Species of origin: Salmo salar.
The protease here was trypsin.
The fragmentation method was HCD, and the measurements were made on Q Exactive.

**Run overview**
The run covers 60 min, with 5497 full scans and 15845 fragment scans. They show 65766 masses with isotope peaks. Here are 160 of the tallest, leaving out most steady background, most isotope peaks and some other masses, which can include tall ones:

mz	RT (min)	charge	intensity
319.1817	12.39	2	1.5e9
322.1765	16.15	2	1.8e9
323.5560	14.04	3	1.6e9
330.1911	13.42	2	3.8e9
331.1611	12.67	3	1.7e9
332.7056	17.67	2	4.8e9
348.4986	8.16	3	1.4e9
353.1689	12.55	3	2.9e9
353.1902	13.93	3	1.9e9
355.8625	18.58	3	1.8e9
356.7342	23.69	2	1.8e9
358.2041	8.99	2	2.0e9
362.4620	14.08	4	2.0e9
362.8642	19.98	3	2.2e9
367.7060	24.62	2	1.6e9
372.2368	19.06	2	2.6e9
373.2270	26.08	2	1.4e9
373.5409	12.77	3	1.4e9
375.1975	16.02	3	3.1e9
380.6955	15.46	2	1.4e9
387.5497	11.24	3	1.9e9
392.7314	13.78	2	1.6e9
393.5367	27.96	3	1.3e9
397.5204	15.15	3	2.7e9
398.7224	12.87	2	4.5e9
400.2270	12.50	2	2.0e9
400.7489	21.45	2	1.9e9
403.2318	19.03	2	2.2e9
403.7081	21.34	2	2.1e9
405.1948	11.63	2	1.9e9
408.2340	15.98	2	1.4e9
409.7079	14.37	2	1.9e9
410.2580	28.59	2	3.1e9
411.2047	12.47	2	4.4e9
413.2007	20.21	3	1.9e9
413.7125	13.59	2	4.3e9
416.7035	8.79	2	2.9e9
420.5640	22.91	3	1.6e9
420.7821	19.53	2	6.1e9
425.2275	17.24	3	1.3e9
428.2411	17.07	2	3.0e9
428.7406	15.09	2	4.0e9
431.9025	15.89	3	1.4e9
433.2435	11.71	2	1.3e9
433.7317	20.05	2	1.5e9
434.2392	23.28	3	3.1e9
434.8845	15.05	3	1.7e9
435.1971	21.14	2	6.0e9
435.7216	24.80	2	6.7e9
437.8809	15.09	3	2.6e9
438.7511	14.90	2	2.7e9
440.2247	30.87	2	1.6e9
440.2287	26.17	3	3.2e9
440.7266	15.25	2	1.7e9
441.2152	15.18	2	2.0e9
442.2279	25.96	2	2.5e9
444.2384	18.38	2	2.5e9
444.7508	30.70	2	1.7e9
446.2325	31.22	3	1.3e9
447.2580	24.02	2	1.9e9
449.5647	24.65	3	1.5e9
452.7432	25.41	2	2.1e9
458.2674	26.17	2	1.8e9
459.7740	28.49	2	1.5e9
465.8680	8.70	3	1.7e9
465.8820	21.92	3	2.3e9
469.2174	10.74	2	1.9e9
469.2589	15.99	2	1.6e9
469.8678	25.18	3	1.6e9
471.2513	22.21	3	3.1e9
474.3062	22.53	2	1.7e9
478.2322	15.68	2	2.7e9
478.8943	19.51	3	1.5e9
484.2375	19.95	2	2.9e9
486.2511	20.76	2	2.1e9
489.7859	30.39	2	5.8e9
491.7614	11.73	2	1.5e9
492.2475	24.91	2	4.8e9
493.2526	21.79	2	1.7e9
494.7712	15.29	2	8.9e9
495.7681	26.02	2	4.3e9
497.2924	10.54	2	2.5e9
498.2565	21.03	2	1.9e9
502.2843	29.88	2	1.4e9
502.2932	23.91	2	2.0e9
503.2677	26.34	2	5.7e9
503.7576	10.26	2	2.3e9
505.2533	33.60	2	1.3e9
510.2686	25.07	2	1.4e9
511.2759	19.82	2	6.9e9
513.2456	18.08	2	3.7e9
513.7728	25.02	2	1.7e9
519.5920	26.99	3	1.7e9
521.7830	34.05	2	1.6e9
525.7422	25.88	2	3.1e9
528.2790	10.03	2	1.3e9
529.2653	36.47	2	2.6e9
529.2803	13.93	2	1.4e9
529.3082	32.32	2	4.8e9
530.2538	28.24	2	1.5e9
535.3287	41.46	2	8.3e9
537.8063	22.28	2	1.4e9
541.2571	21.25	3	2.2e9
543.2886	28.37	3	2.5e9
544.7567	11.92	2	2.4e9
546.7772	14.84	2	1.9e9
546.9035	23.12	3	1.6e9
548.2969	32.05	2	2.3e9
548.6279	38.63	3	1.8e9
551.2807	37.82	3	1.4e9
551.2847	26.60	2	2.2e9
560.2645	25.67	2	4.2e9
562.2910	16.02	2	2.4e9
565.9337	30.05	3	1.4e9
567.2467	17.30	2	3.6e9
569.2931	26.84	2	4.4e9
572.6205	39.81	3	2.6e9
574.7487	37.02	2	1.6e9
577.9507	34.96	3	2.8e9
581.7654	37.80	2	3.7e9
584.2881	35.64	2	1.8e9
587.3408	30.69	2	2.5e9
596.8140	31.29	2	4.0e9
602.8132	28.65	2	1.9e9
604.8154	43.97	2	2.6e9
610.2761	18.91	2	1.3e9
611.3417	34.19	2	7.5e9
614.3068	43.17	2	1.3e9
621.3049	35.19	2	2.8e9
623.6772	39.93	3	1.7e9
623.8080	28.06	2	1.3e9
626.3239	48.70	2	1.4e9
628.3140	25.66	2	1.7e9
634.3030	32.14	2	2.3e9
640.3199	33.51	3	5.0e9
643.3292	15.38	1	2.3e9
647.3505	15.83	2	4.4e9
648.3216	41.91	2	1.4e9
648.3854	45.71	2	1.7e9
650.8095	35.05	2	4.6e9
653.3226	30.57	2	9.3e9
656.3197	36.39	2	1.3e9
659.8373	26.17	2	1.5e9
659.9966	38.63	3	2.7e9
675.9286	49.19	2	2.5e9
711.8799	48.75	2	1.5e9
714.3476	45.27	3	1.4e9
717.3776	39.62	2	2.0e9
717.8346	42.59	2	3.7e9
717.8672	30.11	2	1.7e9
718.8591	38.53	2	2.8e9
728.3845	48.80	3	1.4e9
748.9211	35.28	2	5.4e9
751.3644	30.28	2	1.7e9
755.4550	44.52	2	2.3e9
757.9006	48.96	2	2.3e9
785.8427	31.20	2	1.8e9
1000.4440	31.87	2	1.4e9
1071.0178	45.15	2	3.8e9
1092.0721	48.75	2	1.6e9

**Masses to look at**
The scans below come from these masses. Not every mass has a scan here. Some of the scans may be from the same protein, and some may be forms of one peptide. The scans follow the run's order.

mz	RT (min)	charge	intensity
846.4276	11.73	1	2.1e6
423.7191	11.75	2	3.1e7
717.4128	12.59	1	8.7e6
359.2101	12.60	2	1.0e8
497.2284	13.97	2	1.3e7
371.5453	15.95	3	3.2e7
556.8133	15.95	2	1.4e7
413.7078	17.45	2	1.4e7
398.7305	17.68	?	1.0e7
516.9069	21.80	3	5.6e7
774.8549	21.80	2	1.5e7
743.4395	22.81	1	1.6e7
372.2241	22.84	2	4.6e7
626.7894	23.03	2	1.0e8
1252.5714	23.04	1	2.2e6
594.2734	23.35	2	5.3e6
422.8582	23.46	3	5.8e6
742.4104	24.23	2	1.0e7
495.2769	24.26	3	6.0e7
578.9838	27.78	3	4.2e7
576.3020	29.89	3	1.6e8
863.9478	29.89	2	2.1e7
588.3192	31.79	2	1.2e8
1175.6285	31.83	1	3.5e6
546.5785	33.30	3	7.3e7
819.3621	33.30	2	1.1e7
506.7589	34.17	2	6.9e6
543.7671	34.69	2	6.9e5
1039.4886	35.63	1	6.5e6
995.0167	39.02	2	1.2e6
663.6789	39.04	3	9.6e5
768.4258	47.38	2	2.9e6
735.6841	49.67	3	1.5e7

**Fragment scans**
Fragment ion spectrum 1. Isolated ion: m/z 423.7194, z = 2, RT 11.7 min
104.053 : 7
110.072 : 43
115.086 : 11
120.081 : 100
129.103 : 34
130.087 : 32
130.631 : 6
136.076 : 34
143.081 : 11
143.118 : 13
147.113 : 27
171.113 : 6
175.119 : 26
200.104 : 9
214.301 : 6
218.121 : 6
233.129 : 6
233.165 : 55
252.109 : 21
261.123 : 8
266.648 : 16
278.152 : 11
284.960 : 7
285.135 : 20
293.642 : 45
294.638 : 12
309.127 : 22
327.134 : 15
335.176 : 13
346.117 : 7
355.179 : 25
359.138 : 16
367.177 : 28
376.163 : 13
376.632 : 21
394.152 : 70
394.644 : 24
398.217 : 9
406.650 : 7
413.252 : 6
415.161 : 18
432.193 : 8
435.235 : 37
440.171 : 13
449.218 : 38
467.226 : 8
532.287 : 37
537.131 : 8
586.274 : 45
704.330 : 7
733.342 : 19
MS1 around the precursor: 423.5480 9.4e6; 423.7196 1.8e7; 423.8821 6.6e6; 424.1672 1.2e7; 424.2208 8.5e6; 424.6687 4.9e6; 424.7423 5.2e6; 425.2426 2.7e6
Ions assigned: [(104.053, "imm M"), (110.072, "imm H"), (120.081, "imm F"), (129.103, "y1-H2O"), (130.087, "y1-NH3"), (147.113, "y1"), (233.165, "a2"), (252.109, "int. HN"), (261.123, "y2-NH3"), (278.152, "y2"), (285.135, "int. FH"), (293.642, "y5^2+"), (309.127, "int. HNG"), (335.176, "y3"), (367.177, "y6^2+"), (398.217, "b3"), (432.193, "y4-NH3"), (440.171, "int. HNGM"), (449.218, "y4"), (586.274, "y5"), (733.342, "y6")]
Shortlist:
* LFHNGMK 99%
Source protein: Alpha-2-macroglobulin isoform X1 (LOC106612540, A0ABM3FAX4)

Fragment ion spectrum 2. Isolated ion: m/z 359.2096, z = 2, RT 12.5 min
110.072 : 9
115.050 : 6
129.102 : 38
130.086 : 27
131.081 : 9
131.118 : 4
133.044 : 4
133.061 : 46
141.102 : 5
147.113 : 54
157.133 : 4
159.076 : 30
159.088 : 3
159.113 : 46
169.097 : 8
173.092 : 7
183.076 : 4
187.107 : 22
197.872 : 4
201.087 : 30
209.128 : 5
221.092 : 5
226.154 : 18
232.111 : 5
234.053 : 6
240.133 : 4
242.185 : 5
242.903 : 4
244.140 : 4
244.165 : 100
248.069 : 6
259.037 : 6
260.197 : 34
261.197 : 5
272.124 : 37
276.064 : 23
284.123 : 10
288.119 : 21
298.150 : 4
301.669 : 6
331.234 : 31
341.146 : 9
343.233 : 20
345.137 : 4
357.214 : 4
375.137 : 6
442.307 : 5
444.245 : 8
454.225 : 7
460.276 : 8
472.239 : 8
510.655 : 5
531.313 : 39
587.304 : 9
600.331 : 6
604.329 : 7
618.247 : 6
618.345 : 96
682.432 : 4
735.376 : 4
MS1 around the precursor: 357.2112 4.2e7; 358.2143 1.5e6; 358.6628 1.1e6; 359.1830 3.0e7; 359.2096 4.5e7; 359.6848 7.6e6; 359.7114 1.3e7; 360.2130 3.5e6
Ions assigned: [(129.102, "y1-H2O"), (130.086, "y1-NH3"), (147.113, "y1"), (159.113, "a2"), (169.097, "b2-H2O"), (187.107, "b2"), (240.133, "b3-H2O"), (242.185, "y2-H2O"), (260.197, "y2"), (272.124, "int. AEA"), (288.119, "int. SAE"), (331.234, "y3"), (460.276, "y4"), (531.313, "y5"), (600.331, "y6-H2O"), (618.345, "y6")]
Shortlist:
* VSAEALK 99%
Source protein: Alpha-2-macroglobulin isoform X1 (LOC106612540, A0ABM3FAX4)

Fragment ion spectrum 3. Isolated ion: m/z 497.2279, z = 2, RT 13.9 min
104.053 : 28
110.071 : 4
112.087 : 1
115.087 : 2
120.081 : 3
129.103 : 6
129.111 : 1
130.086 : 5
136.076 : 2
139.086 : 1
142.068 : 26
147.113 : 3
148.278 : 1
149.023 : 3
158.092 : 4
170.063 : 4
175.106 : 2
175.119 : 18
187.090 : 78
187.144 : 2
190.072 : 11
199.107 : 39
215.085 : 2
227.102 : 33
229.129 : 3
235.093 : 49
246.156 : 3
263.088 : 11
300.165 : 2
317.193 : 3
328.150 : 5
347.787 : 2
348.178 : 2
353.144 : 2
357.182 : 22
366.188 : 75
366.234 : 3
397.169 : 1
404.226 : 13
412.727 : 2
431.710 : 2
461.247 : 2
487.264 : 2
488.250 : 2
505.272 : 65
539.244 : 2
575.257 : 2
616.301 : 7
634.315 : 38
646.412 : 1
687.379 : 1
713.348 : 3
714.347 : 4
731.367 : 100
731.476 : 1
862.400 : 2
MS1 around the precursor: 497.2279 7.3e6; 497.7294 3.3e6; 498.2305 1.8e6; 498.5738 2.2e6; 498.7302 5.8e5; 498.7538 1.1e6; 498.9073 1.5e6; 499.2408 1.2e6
Ions assigned: [(104.053, "imm M"), (112.087, "imm R-NH3"), (158.092, "y1-NH3"), (175.119, "y1"), (199.107, "int. PE-CO"), (227.102, "int. PE"), (229.129, "y2-NH3"), (235.093, "a2"), (246.156, "y2"), (263.088, "b2"), (300.165, "y3-NH3"), (317.193, "y3"), (328.150, "int. PET"), (357.182, "y7-H2O^2+"), (366.188, "y7^2+"), (404.226, "y4"), (431.710, "y8^2+"), (487.264, "y5-H2O"), (488.250, "y5-NH3"), (505.272, "y5"), (616.301, "y6-H2O"), (634.315, "y6"), (714.347, "y7-NH3"), (731.367, "y7"), (862.400, "y8")]
Shortlist:
* MMPETSAAR 99%
Source protein: Alpha-2-macroglobulin isoform X1 (LOC106612540, A0ABM3FAX4)

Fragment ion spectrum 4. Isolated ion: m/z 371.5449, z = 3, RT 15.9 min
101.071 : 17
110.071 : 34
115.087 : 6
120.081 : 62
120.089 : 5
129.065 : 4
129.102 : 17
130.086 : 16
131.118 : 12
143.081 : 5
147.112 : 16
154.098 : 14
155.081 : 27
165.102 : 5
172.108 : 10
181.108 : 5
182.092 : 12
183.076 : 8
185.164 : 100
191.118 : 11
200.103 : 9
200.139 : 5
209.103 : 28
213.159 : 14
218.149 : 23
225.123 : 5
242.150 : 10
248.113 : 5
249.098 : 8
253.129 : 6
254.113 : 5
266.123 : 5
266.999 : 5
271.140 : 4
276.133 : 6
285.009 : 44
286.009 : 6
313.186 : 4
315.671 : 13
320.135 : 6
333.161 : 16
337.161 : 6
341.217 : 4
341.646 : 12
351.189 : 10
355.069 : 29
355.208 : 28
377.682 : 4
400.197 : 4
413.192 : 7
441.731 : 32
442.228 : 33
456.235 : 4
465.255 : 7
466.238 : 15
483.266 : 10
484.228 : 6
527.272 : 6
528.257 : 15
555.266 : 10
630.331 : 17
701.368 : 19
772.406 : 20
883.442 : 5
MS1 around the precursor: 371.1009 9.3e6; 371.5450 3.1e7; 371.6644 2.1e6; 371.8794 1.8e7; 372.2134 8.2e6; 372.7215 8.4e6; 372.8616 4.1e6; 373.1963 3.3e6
Ions assigned: [(101.071, "imm Q"), (110.071, "imm H"), (115.087, "int. AA-CO"), (120.081, "imm F"), (129.102, "y1-H2O"), (130.086, "y1-NH3"), (143.081, "int. AA"), (147.112, "y1"), (172.108, "int. QA-CO"), (181.108, "int. HA-CO"), (185.164, "a2"), (200.103, "int. QA"), (200.139, "y2-H2O"), (209.103, "int. HA"), (213.159, "b2"), (218.149, "y2"), (242.150, "int. IQ"), (266.123, "int. QH"), (271.140, "int. QAA"), (276.133, "int. FQ"), (313.186, "int. IQA"), (315.671, "y5^2+"), (337.161, "int. QHA"), (341.217, "b3"), (351.189, "y6^2+"), (355.208, "y3"), (413.192, "int. FQH"), (442.228, "y8-NH3^2+"), (465.255, "y4-H2O"), (466.238, "y4-NH3"), (483.266, "y4"), (484.228, "int. AFQH"), (630.331, "y5"), (701.368, "y6"), (772.406, "y7"), (883.442, "y8-NH3")]
Shortlist:
* VIQAAFQHAK 99%
Source protein: Cholesteryl ester transfer protein (LOC106560849, A0A1S3KM58)

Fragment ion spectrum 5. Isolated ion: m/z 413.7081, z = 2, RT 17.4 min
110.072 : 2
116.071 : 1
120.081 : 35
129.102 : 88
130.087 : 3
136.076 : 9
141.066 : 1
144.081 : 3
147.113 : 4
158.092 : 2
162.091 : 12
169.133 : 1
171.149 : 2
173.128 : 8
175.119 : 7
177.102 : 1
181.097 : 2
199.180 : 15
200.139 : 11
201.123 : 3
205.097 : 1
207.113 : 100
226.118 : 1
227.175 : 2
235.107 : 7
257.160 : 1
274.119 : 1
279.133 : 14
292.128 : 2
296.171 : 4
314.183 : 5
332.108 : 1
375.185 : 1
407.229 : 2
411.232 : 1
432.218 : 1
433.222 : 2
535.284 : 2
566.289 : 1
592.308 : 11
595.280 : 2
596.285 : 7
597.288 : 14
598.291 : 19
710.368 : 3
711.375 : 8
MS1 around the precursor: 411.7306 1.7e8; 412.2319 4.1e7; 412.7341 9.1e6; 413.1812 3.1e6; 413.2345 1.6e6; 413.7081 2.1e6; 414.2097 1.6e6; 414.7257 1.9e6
Ions assigned: no assignments
Shortlist: unidentified

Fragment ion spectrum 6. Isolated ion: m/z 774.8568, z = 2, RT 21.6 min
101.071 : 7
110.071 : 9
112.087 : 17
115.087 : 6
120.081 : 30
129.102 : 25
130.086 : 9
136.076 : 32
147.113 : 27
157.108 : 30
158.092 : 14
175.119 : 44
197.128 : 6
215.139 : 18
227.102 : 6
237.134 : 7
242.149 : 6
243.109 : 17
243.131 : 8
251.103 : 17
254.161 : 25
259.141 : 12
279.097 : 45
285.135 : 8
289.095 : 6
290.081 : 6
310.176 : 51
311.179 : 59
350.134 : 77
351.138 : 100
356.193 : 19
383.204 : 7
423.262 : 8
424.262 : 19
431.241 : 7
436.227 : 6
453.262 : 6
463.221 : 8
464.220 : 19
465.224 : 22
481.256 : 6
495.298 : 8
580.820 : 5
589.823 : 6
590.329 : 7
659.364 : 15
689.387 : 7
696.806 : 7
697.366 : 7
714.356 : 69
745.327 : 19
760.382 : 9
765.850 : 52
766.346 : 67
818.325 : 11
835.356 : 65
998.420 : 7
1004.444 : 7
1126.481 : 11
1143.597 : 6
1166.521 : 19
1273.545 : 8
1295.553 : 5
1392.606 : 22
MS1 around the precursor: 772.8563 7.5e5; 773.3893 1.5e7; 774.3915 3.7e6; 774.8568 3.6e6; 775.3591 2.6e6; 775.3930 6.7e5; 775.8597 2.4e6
Ions assigned: [(101.071, "imm Q"), (112.087, "imm R-NH3"), (120.081, "imm F"), (136.076, "imm Y"), (157.108, "y1-H2O"), (158.092, "y1-NH3"), (175.119, "y1"), (237.134, "b2-NH3"), (254.161, "b2"), (259.141, "y2-NH3"), (383.204, "b3"), (696.806, "y11^2+"), (714.356, "y5"), (765.850, "parent-H2O^2+"), (766.346, "parent-NH3^2+"), (818.325, "b7-NH3"), (835.356, "b7"), (998.420, "b8"), (1126.481, "b9"), (1166.521, "y9"), (1273.545, "b10"), (1295.553, "y10"), (1392.606, "y11")]
Shortlist:
* RPEYSSDYQFTR 99%
Source protein: Alpha-2-macroglobulin isoform X1 (LOC106612540, A0ABM3FAX4)

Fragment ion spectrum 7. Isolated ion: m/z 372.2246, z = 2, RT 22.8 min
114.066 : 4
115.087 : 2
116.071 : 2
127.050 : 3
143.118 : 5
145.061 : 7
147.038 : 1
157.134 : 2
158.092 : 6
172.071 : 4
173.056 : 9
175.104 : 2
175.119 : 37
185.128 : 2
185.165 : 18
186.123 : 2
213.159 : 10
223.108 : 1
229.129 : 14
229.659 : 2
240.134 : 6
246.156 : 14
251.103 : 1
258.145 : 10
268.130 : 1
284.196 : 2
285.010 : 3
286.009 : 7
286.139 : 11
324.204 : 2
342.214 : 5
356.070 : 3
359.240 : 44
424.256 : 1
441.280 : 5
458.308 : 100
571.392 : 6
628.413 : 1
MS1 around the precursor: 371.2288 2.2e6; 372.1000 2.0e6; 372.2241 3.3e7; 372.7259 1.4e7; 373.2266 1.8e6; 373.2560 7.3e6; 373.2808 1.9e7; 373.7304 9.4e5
Ions assigned: [(145.061, "a2"), (157.134, "int. LA-CO"), (158.092, "y1-NH3"), (173.056, "b2"), (175.119, "y1"), (185.128, "int. LA"), (185.165, "int. IV-CO"), (213.159, "int. IV"), (229.129, "y2-NH3"), (229.659, "y4^2+"), (246.156, "y2"), (258.145, "a3"), (268.130, "b3-H2O"), (284.196, "int. VLA"), (286.139, "b3"), (342.214, "y3-NH3"), (359.240, "y3"), (441.280, "y4-NH3"), (458.308, "y4"), (571.392, "y5"), (628.413, "y6")]
Shortlist:
* DGIVLAR 99%
Source protein: Alpha-2-macroglobulin isoform X1 (LOC106612540, A0ABM3FAX4)

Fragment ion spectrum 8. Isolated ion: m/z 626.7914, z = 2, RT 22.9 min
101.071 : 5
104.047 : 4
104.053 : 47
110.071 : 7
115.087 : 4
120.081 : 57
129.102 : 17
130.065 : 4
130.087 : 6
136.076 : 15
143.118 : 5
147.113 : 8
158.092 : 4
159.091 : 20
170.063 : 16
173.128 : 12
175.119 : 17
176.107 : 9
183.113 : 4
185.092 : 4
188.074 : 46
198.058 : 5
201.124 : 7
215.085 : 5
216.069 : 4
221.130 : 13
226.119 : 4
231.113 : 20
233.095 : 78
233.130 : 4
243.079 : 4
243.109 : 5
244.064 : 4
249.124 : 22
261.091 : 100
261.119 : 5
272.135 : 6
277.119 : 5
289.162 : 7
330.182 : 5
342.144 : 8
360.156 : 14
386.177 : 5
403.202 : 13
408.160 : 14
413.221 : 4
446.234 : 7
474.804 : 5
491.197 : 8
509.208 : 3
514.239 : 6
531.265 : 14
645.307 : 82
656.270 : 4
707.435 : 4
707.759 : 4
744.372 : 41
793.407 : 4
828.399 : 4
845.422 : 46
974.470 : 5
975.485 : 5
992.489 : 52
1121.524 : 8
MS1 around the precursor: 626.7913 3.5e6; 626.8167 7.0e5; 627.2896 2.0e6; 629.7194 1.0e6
Ions assigned: [(101.071, "imm Q"), (104.053, "imm M"), (120.081, "imm F"), (158.092, "y1-NH3"), (173.128, "int. TV-CO"), (175.119, "y1"), (183.113, "int. TV-H2O"), (201.124, "int. TV"), (221.130, "int. FT-CO"), (231.113, "int. FT-H2O"), (233.095, "a2"), (243.079, "b2-H2O"), (243.109, "int. NQ"), (249.124, "int. FT"), (261.091, "b2"), (272.135, "y2-NH3"), (277.119, "int. EF"), (289.162, "y2"), (386.177, "y3-NH3"), (403.202, "y3"), (408.160, "b3"), (491.197, "b4-H2O"), (509.208, "b4"), (514.239, "y4-NH3"), (531.265, "y4"), (645.307, "y5"), (744.372, "y6"), (828.399, "y7-NH3"), (845.422, "y7"), (974.470, "y8-H2O"), (992.489, "y8"), (1121.524, "y9")]
Shortlist:
* MEFTVNQNNR 99%
Source protein: Alpha-2-macroglobulin isoform X1 (LOC106612540, A0ABM3FAX4)

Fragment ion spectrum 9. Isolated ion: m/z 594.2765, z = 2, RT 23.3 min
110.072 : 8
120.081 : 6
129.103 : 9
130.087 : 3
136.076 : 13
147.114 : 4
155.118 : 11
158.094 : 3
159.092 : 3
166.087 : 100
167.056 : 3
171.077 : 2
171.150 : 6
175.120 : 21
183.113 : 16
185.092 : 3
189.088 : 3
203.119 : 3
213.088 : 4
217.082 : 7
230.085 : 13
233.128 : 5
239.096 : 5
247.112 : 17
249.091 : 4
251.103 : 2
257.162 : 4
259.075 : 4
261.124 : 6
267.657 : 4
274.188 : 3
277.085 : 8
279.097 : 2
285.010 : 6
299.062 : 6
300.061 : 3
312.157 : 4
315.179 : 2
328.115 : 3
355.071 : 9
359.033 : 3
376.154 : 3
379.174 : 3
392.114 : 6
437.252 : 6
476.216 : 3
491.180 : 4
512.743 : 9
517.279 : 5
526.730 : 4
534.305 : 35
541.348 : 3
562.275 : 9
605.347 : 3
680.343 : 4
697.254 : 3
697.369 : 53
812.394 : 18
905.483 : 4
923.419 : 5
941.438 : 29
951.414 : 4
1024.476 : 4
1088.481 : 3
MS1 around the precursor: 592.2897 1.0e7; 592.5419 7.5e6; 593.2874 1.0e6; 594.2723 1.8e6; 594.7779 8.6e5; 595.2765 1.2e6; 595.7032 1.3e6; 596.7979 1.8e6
Ions assigned: [(136.076, "imm Y"), (158.094, "y1-NH3"), (175.120, "y1"), (183.113, "b2-CH4SO"), (233.128, "int. YP-CO"), (247.112, "b2"), (249.091, "int. M[Oxidation]E-CO"), (251.103, "int. DY-CO"), (257.162, "y2-NH3"), (259.075, "int. M[Oxidation]E-H2O"), (261.124, "int. YP"), (267.657, "y4^2+"), (274.188, "y2"), (277.085, "int. M[Oxidation]E"), (279.097, "int. DY"), (312.157, "b3-CH4SO"), (376.154, "b3"), (392.114, "int. M[Oxidation]ED"), (437.252, "y3"), (491.180, "b4"), (517.279, "y4-NH3"), (534.305, "y4"), (562.275, "parent-CH4SO^2+"), (680.343, "y5-NH3"), (697.369, "y5"), (812.394, "y6"), (941.438, "y7"), (1024.476, "y8-CH4SO"), (1088.481, "y8")]
Shortlist:
* VM[Oxidation]EDYPYVR 90%
Source protein: Alpha-2-macroglobulin isoform X1 (LOC106612540, A0ABM3FAX4)

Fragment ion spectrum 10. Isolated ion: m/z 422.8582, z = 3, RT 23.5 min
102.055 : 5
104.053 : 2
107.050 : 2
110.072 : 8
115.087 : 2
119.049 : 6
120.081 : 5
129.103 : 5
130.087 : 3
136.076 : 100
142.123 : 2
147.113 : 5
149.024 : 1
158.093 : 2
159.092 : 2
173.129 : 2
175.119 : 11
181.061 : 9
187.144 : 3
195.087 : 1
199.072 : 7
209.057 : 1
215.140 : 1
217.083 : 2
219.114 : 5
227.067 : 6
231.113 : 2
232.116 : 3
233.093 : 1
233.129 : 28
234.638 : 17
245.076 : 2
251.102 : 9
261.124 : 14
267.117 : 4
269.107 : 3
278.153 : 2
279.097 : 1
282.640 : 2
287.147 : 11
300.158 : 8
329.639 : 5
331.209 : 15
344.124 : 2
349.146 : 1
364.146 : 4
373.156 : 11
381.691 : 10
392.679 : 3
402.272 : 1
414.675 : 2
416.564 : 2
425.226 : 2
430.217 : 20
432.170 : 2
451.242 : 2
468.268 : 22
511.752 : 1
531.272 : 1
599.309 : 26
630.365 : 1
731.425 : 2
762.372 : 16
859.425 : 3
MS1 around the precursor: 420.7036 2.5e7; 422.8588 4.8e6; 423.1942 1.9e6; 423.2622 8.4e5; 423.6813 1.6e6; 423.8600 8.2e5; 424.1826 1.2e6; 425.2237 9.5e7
Ions assigned: [(102.055, "a1"), (104.053, "imm M"), (110.072, "imm H"), (136.076, "imm Y"), (158.093, "y1-NH3"), (175.119, "y1"), (195.087, "int. HG"), (217.083, "a2"), (227.067, "b2-H2O"), (233.129, "int. YP-CO"), (234.638, "y4^2+"), (245.076, "b2"), (251.102, "int. DY-CO"), (261.124, "int. YP"), (269.107, "int. MH"), (279.097, "int. DY"), (287.147, "y7^3+"), (300.158, "y5^2+"), (331.209, "y3"), (381.691, "y6^2+"), (430.217, "y7^2+"), (432.170, "int. YMH"), (451.242, "y4-NH3"), (468.268, "y4"), (511.752, "y8^2+"), (599.309, "y5"), (762.372, "y6"), (859.425, "y7")]
Shortlist:
* EDYPYMHGVR 99%
Source protein: a variant or close relative of Alpha-2-macroglobulin isoform X1 (LOC106612540, A0ABM3FAX4)

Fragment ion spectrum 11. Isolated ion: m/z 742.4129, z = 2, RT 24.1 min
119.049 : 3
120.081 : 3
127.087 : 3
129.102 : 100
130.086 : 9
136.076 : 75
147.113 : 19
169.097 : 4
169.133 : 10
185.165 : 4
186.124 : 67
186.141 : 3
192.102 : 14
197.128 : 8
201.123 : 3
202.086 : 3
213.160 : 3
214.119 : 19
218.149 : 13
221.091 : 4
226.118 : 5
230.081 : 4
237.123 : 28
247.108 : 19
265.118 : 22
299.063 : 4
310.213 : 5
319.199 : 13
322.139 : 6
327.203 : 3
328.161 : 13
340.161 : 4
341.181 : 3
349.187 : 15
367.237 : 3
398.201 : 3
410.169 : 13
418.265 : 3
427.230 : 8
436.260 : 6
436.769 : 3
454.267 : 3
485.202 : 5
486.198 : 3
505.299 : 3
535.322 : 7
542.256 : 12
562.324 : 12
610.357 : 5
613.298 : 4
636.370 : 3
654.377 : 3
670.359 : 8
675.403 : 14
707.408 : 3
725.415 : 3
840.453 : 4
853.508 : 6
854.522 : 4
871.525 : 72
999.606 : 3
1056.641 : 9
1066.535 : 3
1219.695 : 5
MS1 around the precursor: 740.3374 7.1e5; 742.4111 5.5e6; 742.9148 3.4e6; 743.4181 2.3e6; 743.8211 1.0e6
Ions assigned: [(129.102, "y1-H2O"), (130.086, "y1-NH3"), (136.076, "imm Y"), (147.113, "y1"), (169.133, "int. PV-CO"), (185.165, "int. VL-CO"), (186.124, "int. GK"), (197.128, "int. PV"), (201.123, "y2-NH3"), (213.160, "int. VL"), (218.149, "y2"), (221.091, "int. YG"), (237.123, "a2"), (247.108, "b2-H2O"), (265.118, "b2"), (310.213, "int. PVL"), (319.199, "y3"), (322.139, "int. TYG"), (349.187, "int. YGK"), (367.237, "int. PVLG"), (410.169, "b3-H2O"), (418.265, "y4"), (436.260, "y9^2+"), (454.267, "int. PVLGS"), (485.202, "b4"), (505.299, "y5"), (562.324, "y6"), (610.357, "y12^2+"), (613.298, "b5"), (675.403, "y7"), (853.508, "y9-H2O"), (871.525, "y9"), (999.606, "y10"), (1056.641, "y11"), (1219.695, "y12")]
Shortlist:
* YTYGKPVLGSVTAK 99%
Source protein: Alpha-2-macroglobulin isoform X1 (LOC106612540, A0ABM3FAX4)

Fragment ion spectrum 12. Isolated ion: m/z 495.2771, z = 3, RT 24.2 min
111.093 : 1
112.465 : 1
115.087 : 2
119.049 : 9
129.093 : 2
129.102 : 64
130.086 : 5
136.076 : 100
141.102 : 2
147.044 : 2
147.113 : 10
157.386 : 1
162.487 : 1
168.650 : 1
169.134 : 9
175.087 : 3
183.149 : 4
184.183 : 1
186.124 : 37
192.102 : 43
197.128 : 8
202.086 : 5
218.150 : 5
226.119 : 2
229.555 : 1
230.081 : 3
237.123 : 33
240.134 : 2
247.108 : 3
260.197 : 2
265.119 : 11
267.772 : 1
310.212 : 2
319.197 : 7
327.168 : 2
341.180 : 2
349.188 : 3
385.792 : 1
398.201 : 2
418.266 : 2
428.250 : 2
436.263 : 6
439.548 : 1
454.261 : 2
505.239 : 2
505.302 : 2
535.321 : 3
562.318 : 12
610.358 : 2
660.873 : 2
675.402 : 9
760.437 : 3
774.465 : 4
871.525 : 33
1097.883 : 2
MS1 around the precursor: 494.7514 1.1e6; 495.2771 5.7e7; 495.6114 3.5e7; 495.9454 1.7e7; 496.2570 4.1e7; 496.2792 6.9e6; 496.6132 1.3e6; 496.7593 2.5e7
Same neutral mass as scan 11, at another charge and at about the same time. Shared peaks include scan 11's y3, y4, y5, y6, y7, y9, y9^2+ and y12^2+.
Ions assigned: [(129.102, "y1-H2O"), (130.086, "y1-NH3"), (136.076, "imm Y"), (147.113, "y1"), (169.134, "int. PV-CO"), (186.124, "int. GK"), (197.128, "int. PV"), (218.150, "y2"), (237.123, "a2"), (247.108, "b2-H2O"), (265.119, "b2"), (310.212, "int. PVL"), (319.197, "y3"), (349.188, "int. YGK"), (418.266, "y4"), (436.263, "y9^2+"), (505.302, "y5"), (562.318, "y6"), (610.358, "y12^2+"), (660.873, "y13^2+"), (675.402, "y7"), (774.465, "y8"), (871.525, "y9")]
Shortlist:
* YTYGKPVLGSVTAK 99%
Source protein: Alpha-2-macroglobulin isoform X1 (LOC106612540, A0ABM3FAX4)

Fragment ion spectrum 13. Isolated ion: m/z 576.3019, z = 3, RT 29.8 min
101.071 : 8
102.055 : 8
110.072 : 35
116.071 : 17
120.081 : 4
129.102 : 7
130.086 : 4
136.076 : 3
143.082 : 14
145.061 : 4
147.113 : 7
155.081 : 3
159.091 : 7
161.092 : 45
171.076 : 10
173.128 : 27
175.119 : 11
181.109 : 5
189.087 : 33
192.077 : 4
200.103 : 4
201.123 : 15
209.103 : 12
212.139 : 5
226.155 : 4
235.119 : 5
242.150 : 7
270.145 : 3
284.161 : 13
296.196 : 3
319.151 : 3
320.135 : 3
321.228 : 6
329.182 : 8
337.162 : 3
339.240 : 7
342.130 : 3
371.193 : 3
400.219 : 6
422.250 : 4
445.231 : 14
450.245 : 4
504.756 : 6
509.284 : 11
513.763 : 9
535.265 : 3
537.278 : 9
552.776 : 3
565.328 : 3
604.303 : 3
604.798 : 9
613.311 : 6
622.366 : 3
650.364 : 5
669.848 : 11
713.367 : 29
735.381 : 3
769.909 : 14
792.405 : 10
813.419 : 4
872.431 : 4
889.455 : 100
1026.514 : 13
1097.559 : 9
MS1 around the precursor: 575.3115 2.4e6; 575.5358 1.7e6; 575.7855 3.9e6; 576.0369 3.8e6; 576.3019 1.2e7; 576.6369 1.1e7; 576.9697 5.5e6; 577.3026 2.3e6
Ions assigned: [(101.071, "imm Q"), (110.072, "imm H"), (145.061, "int. GS"), (155.081, "int. PG"), (161.092, "a2"), (171.076, "b2-H2O"), (173.128, "int. SL-CO"), (175.119, "y1"), (181.109, "int. AH-CO"), (189.087, "b2"), (200.103, "int. QA"), (201.123, "int. SL"), (209.103, "int. AH"), (235.119, "int. HP"), (242.150, "int. LQ"), (284.161, "b3-H2O"), (329.182, "int. SLQ"), (337.162, "int. QAH"), (371.193, "b4-H2O"), (400.219, "int. SLQA"), (445.231, "y8^2+"), (450.245, "int. LQAH"), (504.756, "y9-H2O^2+"), (513.763, "y9^2+"), (535.265, "y4"), (604.303, "y11-H2O^2+"), (604.798, "y11-NH3^2+"), (613.311, "y11^2+"), (669.848, "y12^2+"), (713.367, "y13^2+"), (735.381, "y6"), (769.909, "y14^2+"), (792.405, "y7"), (813.419, "y15^2+"), (872.431, "y8-NH3"), (889.455, "y8"), (1026.514, "y9"), (1097.559, "y10")]
Shortlist:
* TSLSLQAHPGSLC[Carbamidomethyl]SLR 99%
Source protein: Alpha-2-macroglobulin isoform X1 (LOC106612540, A0ABM3FAX4)

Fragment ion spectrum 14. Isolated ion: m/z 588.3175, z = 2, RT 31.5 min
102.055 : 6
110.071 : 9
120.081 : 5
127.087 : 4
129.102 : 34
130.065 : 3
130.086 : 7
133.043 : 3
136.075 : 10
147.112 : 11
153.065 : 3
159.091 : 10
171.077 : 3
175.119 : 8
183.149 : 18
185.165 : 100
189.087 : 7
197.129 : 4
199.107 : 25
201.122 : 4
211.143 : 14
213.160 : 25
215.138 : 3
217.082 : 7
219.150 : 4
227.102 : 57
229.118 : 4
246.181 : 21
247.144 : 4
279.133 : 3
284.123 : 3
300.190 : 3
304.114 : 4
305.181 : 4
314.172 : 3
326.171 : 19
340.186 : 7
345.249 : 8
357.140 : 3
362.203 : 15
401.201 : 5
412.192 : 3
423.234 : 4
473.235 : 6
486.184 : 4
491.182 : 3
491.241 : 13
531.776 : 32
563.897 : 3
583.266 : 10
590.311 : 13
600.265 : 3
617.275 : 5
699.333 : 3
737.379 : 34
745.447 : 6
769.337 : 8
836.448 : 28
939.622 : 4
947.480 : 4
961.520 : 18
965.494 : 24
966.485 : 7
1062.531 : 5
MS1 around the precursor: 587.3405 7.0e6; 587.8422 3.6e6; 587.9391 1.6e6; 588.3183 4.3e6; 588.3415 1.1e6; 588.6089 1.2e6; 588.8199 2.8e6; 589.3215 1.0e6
Ions assigned: [(102.055, "imm E"), (120.081, "imm F"), (129.102, "y1-H2O"), (130.086, "y1-NH3"), (147.112, "y1"), (183.149, "a2"), (201.122, "y2-NH3"), (211.143, "b2"), (305.181, "y3"), (326.171, "int. PEV"), (340.186, "b3"), (362.203, "y4"), (473.235, "y5-H2O"), (491.241, "y5"), (531.776, "y10^2+"), (590.311, "y6"), (737.379, "y7"), (836.448, "y8"), (947.480, "y9-H2O"), (965.494, "y9"), (1062.531, "y10")]
Shortlist:
* LPEVFVEGSAK 99%
Source protein: Alpha-2-macroglobulin isoform X1 (LOC106612540, A0ABM3FAX4)
Likely co-fragmented peptide: LVSESAELVKV (2+), giving b2 213.160, y2 246.181, b3 300.190, y3 345.249, y7 745.447, y9 961.520

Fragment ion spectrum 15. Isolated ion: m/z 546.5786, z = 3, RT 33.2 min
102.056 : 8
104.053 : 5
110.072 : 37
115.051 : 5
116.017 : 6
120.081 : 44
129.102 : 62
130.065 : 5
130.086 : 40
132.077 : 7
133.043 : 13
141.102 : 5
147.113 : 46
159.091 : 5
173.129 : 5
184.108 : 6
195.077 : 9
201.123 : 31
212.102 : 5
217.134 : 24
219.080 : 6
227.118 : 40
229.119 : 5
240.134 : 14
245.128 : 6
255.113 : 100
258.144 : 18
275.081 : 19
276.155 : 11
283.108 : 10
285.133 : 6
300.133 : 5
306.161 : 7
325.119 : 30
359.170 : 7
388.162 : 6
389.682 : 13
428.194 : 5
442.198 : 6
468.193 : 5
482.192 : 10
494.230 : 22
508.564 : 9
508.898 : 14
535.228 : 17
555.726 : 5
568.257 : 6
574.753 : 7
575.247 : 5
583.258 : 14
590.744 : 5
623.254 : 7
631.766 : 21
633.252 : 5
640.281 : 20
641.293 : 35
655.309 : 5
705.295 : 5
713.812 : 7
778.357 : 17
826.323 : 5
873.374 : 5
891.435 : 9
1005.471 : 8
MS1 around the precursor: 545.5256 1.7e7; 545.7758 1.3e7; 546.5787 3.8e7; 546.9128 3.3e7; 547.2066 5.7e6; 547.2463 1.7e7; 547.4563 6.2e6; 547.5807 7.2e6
Ions assigned: [(102.056, "imm E"), (104.053, "imm M"), (110.072, "imm H"), (120.081, "imm F"), (129.102, "y1-H2O"), (130.086, "y1-NH3"), (133.043, "imm C(cam)"), (147.113, "y1"), (184.108, "a2"), (195.077, "b2-NH3"), (212.102, "b2"), (217.134, "int. PF-CO"), (219.080, "int. SM"), (245.128, "int. PF"), (258.144, "y2-H2O"), (275.081, "int. NC[Carbamidomethyl]"), (276.155, "y2"), (285.133, "int. HF"), (359.170, "b3"), (388.162, "int. C[Carbamidomethyl]NL"), (389.682, "y6^2+"), (494.230, "y4"), (508.564, "y12^3+"), (508.898, "y12^3+ 13C"), (574.753, "y9-NH3^2+"), (583.258, "y9^2+"), (631.766, "y10-NH3^2+"), (633.252, "b5"), (640.281, "y10^2+"), (641.293, "y5"), (705.295, "y11-NH3^2+"), (713.812, "y11^2+"), (778.357, "y6"), (891.435, "y7"), (1005.471, "y8")]
Shortlist:
* NPFNC[Carbamidomethyl]NLHFSMEK 99%
Source protein: a variant or close relative of Alpha-2-macroglobulin isoform X1 (LOC106612540, A0ABM3FAX4)

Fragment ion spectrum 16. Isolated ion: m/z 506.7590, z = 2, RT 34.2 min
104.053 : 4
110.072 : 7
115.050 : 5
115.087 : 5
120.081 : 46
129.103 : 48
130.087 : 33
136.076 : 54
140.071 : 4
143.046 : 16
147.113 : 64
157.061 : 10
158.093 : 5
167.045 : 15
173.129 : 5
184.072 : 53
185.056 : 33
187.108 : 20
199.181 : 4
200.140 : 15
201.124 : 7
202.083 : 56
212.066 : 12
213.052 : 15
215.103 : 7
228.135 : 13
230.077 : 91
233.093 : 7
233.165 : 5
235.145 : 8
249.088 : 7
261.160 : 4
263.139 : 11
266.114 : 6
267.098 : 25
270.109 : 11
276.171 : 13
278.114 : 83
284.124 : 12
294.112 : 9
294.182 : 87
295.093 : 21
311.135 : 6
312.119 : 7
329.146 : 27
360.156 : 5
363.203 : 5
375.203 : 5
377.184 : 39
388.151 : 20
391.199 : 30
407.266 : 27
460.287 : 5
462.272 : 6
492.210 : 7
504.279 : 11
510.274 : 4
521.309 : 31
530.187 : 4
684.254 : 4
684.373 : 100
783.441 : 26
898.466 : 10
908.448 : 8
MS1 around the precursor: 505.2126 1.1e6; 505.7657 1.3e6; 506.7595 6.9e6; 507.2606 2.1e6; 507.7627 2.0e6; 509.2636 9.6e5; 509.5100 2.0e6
Ions assigned: [(120.081, "imm F"), (129.103, "y1-H2O"), (130.087, "y1-NH3"), (136.076, "imm Y"), (147.113, "y1"), (187.108, "int. DV-CO"), (200.140, "int. NI-CO"), (202.083, "a2"), (212.066, "b2-H2O"), (213.052, "b2-NH3"), (215.103, "int. DV"), (228.135, "int. NI"), (230.077, "b2"), (235.145, "int. VY-CO"), (261.160, "y4^2+"), (263.139, "int. VY"), (276.171, "y2-H2O"), (278.114, "int. YN"), (294.182, "y2"), (311.135, "b3-H2O"), (312.119, "b3-NH3"), (329.146, "b3"), (375.203, "int. NIF"), (377.184, "int. VYN"), (391.199, "int. YNI"), (407.266, "y3"), (492.210, "b4"), (504.279, "y4-NH3"), (521.309, "y4"), (684.373, "y5"), (783.441, "y6"), (898.466, "y7")]
Shortlist:
* NDVYNIFK 99%
Source protein: Alpha-2-macroglobulin isoform X1 (LOC106612540, A0ABM3FAX4)

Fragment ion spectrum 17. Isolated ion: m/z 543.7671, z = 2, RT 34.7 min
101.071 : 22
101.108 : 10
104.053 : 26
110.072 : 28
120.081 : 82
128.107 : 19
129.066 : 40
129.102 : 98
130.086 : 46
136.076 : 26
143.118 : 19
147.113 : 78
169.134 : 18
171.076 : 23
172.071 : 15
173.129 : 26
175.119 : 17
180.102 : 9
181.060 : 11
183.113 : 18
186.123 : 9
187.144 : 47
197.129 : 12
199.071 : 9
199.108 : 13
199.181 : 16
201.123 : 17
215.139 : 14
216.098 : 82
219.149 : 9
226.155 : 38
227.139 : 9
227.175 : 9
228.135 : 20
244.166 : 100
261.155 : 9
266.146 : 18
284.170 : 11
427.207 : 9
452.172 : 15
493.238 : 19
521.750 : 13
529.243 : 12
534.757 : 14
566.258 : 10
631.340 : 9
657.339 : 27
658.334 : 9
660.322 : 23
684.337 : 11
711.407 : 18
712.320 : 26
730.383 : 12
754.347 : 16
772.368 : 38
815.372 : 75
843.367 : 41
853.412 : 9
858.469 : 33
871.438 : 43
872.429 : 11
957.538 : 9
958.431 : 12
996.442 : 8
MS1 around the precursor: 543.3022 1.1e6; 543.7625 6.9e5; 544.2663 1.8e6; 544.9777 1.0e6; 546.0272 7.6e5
Ions assigned: [(101.108, "a1"), (110.072, "imm H"), (120.081, "imm F"), (175.119, "y1"), (534.757, "parent-H2O^2+"), (657.339, "y5"), (754.347, "y6-H2O"), (772.368, "y6"), (815.372, "b7"), (958.431, "y8")]
Shortlist:
* KEGDFHTPR 45%
Source protein: Zinc finger protein 740 (LOC106583293, A0A1S3P5G0), if the peptide is right

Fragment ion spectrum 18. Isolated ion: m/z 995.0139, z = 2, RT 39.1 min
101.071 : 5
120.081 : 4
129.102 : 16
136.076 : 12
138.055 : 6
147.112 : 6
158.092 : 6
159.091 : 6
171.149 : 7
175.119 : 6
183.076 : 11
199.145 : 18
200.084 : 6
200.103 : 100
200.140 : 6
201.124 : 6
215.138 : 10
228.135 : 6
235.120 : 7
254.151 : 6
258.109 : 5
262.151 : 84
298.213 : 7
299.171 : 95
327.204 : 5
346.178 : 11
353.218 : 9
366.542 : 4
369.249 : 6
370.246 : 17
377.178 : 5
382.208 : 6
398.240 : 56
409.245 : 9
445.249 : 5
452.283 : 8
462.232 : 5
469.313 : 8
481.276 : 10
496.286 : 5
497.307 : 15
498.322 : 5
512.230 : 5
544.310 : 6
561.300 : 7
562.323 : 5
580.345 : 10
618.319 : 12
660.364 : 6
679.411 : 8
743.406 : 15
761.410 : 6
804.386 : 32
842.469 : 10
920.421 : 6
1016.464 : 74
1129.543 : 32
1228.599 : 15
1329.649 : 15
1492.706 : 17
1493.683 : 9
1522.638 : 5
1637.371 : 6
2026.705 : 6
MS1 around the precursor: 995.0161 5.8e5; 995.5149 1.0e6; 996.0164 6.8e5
Ions assigned: [(101.071, "imm Q"), (136.076, "imm Y"), (158.092, "y1-NH3"), (171.149, "int. VV-CO"), (175.119, "y1"), (183.076, "b2-NH3"), (199.145, "int. VV"), (200.103, "b2"), (200.140, "int. QV-CO"), (201.124, "int. TV"), (228.135, "int. QV"), (258.109, "int. GEA"), (262.151, "y2"), (298.213, "int. VVV"), (299.171, "b3"), (327.204, "int. QVV"), (370.246, "a4"), (377.178, "y3"), (398.240, "b4"), (469.313, "a5"), (497.307, "b5"), (618.319, "y6"), (660.364, "b6"), (743.406, "b7-H2O"), (761.410, "b7"), (804.386, "y8"), (842.469, "b8-H2O"), (1016.464, "y10"), (1129.543, "y11"), (1228.599, "y12"), (1329.649, "y13"), (1492.706, "y14")]
Shortlist:
* AQVVVYTVLPDGEAVADSR 99%
Source protein: Alpha-2-macroglobulin isoform X1 (LOC106612540, A0ABM3FAX4)

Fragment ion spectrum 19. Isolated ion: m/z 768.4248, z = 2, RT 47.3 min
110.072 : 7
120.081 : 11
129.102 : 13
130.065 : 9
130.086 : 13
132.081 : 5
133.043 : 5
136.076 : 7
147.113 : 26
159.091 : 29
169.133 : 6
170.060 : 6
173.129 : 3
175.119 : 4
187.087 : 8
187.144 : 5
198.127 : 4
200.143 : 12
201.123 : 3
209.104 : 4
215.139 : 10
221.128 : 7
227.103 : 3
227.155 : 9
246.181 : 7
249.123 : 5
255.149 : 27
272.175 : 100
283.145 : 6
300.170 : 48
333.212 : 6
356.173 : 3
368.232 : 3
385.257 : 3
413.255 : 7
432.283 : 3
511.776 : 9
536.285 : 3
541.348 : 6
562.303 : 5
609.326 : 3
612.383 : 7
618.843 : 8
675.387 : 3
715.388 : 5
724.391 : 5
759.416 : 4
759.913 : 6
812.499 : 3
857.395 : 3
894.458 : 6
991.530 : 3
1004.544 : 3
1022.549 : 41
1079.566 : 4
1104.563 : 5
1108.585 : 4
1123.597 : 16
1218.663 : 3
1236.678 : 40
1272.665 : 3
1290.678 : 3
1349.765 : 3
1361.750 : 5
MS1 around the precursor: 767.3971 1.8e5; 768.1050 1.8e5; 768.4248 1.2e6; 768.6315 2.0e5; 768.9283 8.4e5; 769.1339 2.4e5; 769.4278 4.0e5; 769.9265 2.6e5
Ions assigned: [(129.102, "y1-H2O"), (130.086, "y1-NH3"), (147.113, "y1"), (159.091, "imm W"), (187.144, "int. LT-CO"), (215.139, "int. LT"), (246.181, "y2"), (272.175, "a2"), (300.170, "b2"), (333.212, "y3"), (385.257, "a3"), (413.255, "b3"), (432.283, "y4"), (511.776, "y10^2+"), (562.303, "y11^2+"), (618.843, "y12^2+"), (675.387, "y13^2+"), (759.416, "parent-H2O^2+"), (759.913, "parent-NH3^2+"), (1004.544, "y10-H2O"), (1022.549, "y10"), (1104.563, "b10"), (1123.597, "y11"), (1218.663, "y12-H2O"), (1236.678, "y12"), (1272.665, "b12-H2O"), (1290.678, "b12"), (1349.765, "y13")]
Shortlist:
* WILTPTALGEVSVK with a sodium ion in place of a proton (+21.982 Da) (unlocalised) 90%
Source protein: Alpha-2-macroglobulin isoform X1 (LOC106612540, A0ABM3FAX4)

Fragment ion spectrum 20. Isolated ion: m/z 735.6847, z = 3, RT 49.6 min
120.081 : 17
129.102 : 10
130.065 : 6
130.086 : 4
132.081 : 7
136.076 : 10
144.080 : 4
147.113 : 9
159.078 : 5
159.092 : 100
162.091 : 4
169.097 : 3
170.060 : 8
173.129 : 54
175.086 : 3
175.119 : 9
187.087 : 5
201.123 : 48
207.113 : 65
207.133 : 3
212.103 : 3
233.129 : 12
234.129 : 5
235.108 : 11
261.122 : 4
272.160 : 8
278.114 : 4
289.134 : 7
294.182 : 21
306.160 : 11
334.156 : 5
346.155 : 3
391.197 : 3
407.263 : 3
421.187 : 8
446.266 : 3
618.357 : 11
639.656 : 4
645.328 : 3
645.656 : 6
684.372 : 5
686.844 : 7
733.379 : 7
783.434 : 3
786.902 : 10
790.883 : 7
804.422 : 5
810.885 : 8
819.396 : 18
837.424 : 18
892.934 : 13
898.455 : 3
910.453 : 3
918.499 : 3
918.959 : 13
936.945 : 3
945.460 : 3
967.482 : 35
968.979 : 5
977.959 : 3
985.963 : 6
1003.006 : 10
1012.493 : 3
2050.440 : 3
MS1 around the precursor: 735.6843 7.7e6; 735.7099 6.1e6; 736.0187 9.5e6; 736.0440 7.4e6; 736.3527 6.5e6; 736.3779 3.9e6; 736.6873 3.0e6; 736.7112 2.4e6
Relative to scan 16, this peptide measures about 1192.53 Da heavier. The peaks in common include that scan's y1, y2, y3, y5, y6 and y7.
Ions assigned: [(120.081, "imm F"), (129.102, "y1-H2O"), (130.086, "y1-NH3"), (136.076, "imm Y"), (147.113, "y1"), (159.092, "imm W"), (207.113, "a2"), (212.103, "int. PN"), (235.108, "b2"), (278.114, "int. YN"), (294.182, "y2"), (306.160, "int. FW-CO"), (334.156, "int. FW"), (391.197, "int. YNI"), (407.263, "y3"), (421.187, "b3"), (684.372, "y5"), (783.434, "y6"), (790.883, "y13^2+"), (810.885, "y14-NH3^2+"), (819.396, "y14^2+"), (892.934, "y15^2+"), (898.455, "y7"), (985.963, "y16^2+"), (1012.493, "y8")]
Shortlist:
* SFWFGPNNDKNDVYNIFK 99%
Source protein: Alpha-2-macroglobulin isoform X1 (LOC106612540, A0ABM3FAX4)

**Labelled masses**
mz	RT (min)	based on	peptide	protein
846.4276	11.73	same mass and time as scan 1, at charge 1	LFHNGMK	Alpha-2-macroglobulin isoform X1 (A0ABM3FAX4)
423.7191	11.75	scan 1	LFHNGMK	Alpha-2-macroglobulin isoform X1 (A0ABM3FAX4)
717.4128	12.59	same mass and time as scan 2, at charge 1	VSAEALK	Alpha-2-macroglobulin isoform X1 (A0ABM3FAX4)
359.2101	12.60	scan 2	VSAEALK	Alpha-2-macroglobulin isoform X1 (A0ABM3FAX4)
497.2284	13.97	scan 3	MMPETSAAR	Alpha-2-macroglobulin isoform X1 (A0ABM3FAX4)
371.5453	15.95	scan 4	VIQAAFQHAK	Cholesteryl ester transfer protein (A0A1S3KM58)
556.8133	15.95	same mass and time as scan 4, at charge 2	VIQAAFQHAK	Cholesteryl ester transfer protein (A0A1S3KM58)
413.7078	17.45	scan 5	unknown	-
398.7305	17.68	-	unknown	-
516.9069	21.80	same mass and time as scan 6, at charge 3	RPEYSSDYQFTR	Alpha-2-macroglobulin isoform X1 (A0ABM3FAX4)
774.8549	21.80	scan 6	RPEYSSDYQFTR	Alpha-2-macroglobulin isoform X1 (A0ABM3FAX4)
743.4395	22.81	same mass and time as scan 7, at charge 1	DGIVLAR	Alpha-2-macroglobulin isoform X1 (A0ABM3FAX4)
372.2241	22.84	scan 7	DGIVLAR	Alpha-2-macroglobulin isoform X1 (A0ABM3FAX4)
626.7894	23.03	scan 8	MEFTVNQNNR	Alpha-2-macroglobulin isoform X1 (A0ABM3FAX4)
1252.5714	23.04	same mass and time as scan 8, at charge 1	MEFTVNQNNR	Alpha-2-macroglobulin isoform X1 (A0ABM3FAX4)
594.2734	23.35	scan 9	VM[Oxidation]EDYPYVR	Alpha-2-macroglobulin isoform X1 (A0ABM3FAX4)
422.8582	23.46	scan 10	EDYPYMHGVR	a variant or close relative of Alpha-2-macroglobulin isoform X1 (A0ABM3FAX4)
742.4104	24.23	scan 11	YTYGKPVLGSVTAK	Alpha-2-macroglobulin isoform X1 (A0ABM3FAX4)
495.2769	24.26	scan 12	YTYGKPVLGSVTAK	Alpha-2-macroglobulin isoform X1 (A0ABM3FAX4)
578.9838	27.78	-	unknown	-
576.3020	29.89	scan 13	TSLSLQAHPGSLC[Carbamidomethyl]SLR	Alpha-2-macroglobulin isoform X1 (A0ABM3FAX4)
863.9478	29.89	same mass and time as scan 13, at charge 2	TSLSLQAHPGSLC[Carbamidomethyl]SLR	Alpha-2-macroglobulin isoform X1 (A0ABM3FAX4)
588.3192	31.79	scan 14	LPEVFVEGSAK	Alpha-2-macroglobulin isoform X1 (A0ABM3FAX4)
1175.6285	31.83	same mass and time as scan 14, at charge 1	LPEVFVEGSAK	Alpha-2-macroglobulin isoform X1 (A0ABM3FAX4)
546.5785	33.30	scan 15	NPFNC[Carbamidomethyl]NLHFSMEK	a variant or close relative of Alpha-2-macroglobulin isoform X1 (A0ABM3FAX4)
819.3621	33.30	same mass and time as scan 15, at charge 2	NPFNC[Carbamidomethyl]NLHFSMEK	a variant or close relative of Alpha-2-macroglobulin isoform X1 (A0ABM3FAX4)
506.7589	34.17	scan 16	NDVYNIFK	Alpha-2-macroglobulin isoform X1 (A0ABM3FAX4)
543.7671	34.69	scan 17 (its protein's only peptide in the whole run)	KEGDFHTPR (only a guess)	Zinc finger protein 740 (A0A1S3P5G0), if the peptide is right (rests on one peptide)
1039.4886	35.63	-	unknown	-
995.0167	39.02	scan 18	AQVVVYTVLPDGEAVADSR	Alpha-2-macroglobulin isoform X1 (A0ABM3FAX4)
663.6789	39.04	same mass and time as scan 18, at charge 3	AQVVVYTVLPDGEAVADSR	Alpha-2-macroglobulin isoform X1 (A0ABM3FAX4)
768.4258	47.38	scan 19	WILTPTALGEVSVK, carrying a sodium ion in place of a proton (+21.982 Da) at an undetermined site	Alpha-2-macroglobulin isoform X1 (A0ABM3FAX4)
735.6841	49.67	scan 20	SFWFGPNNDKNDVYNIFK	Alpha-2-macroglobulin isoform X1 (A0ABM3FAX4)

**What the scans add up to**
- Scans 1, 2, 3, 6, 7, 8, 9, 10, 11, 12, 13, 14, 15, 16, 18, 19 and 20: 16 peptides of Alpha-2-macroglobulin isoform X1 (LOC106612540, A0ABM3FAX4) or of its close relatives.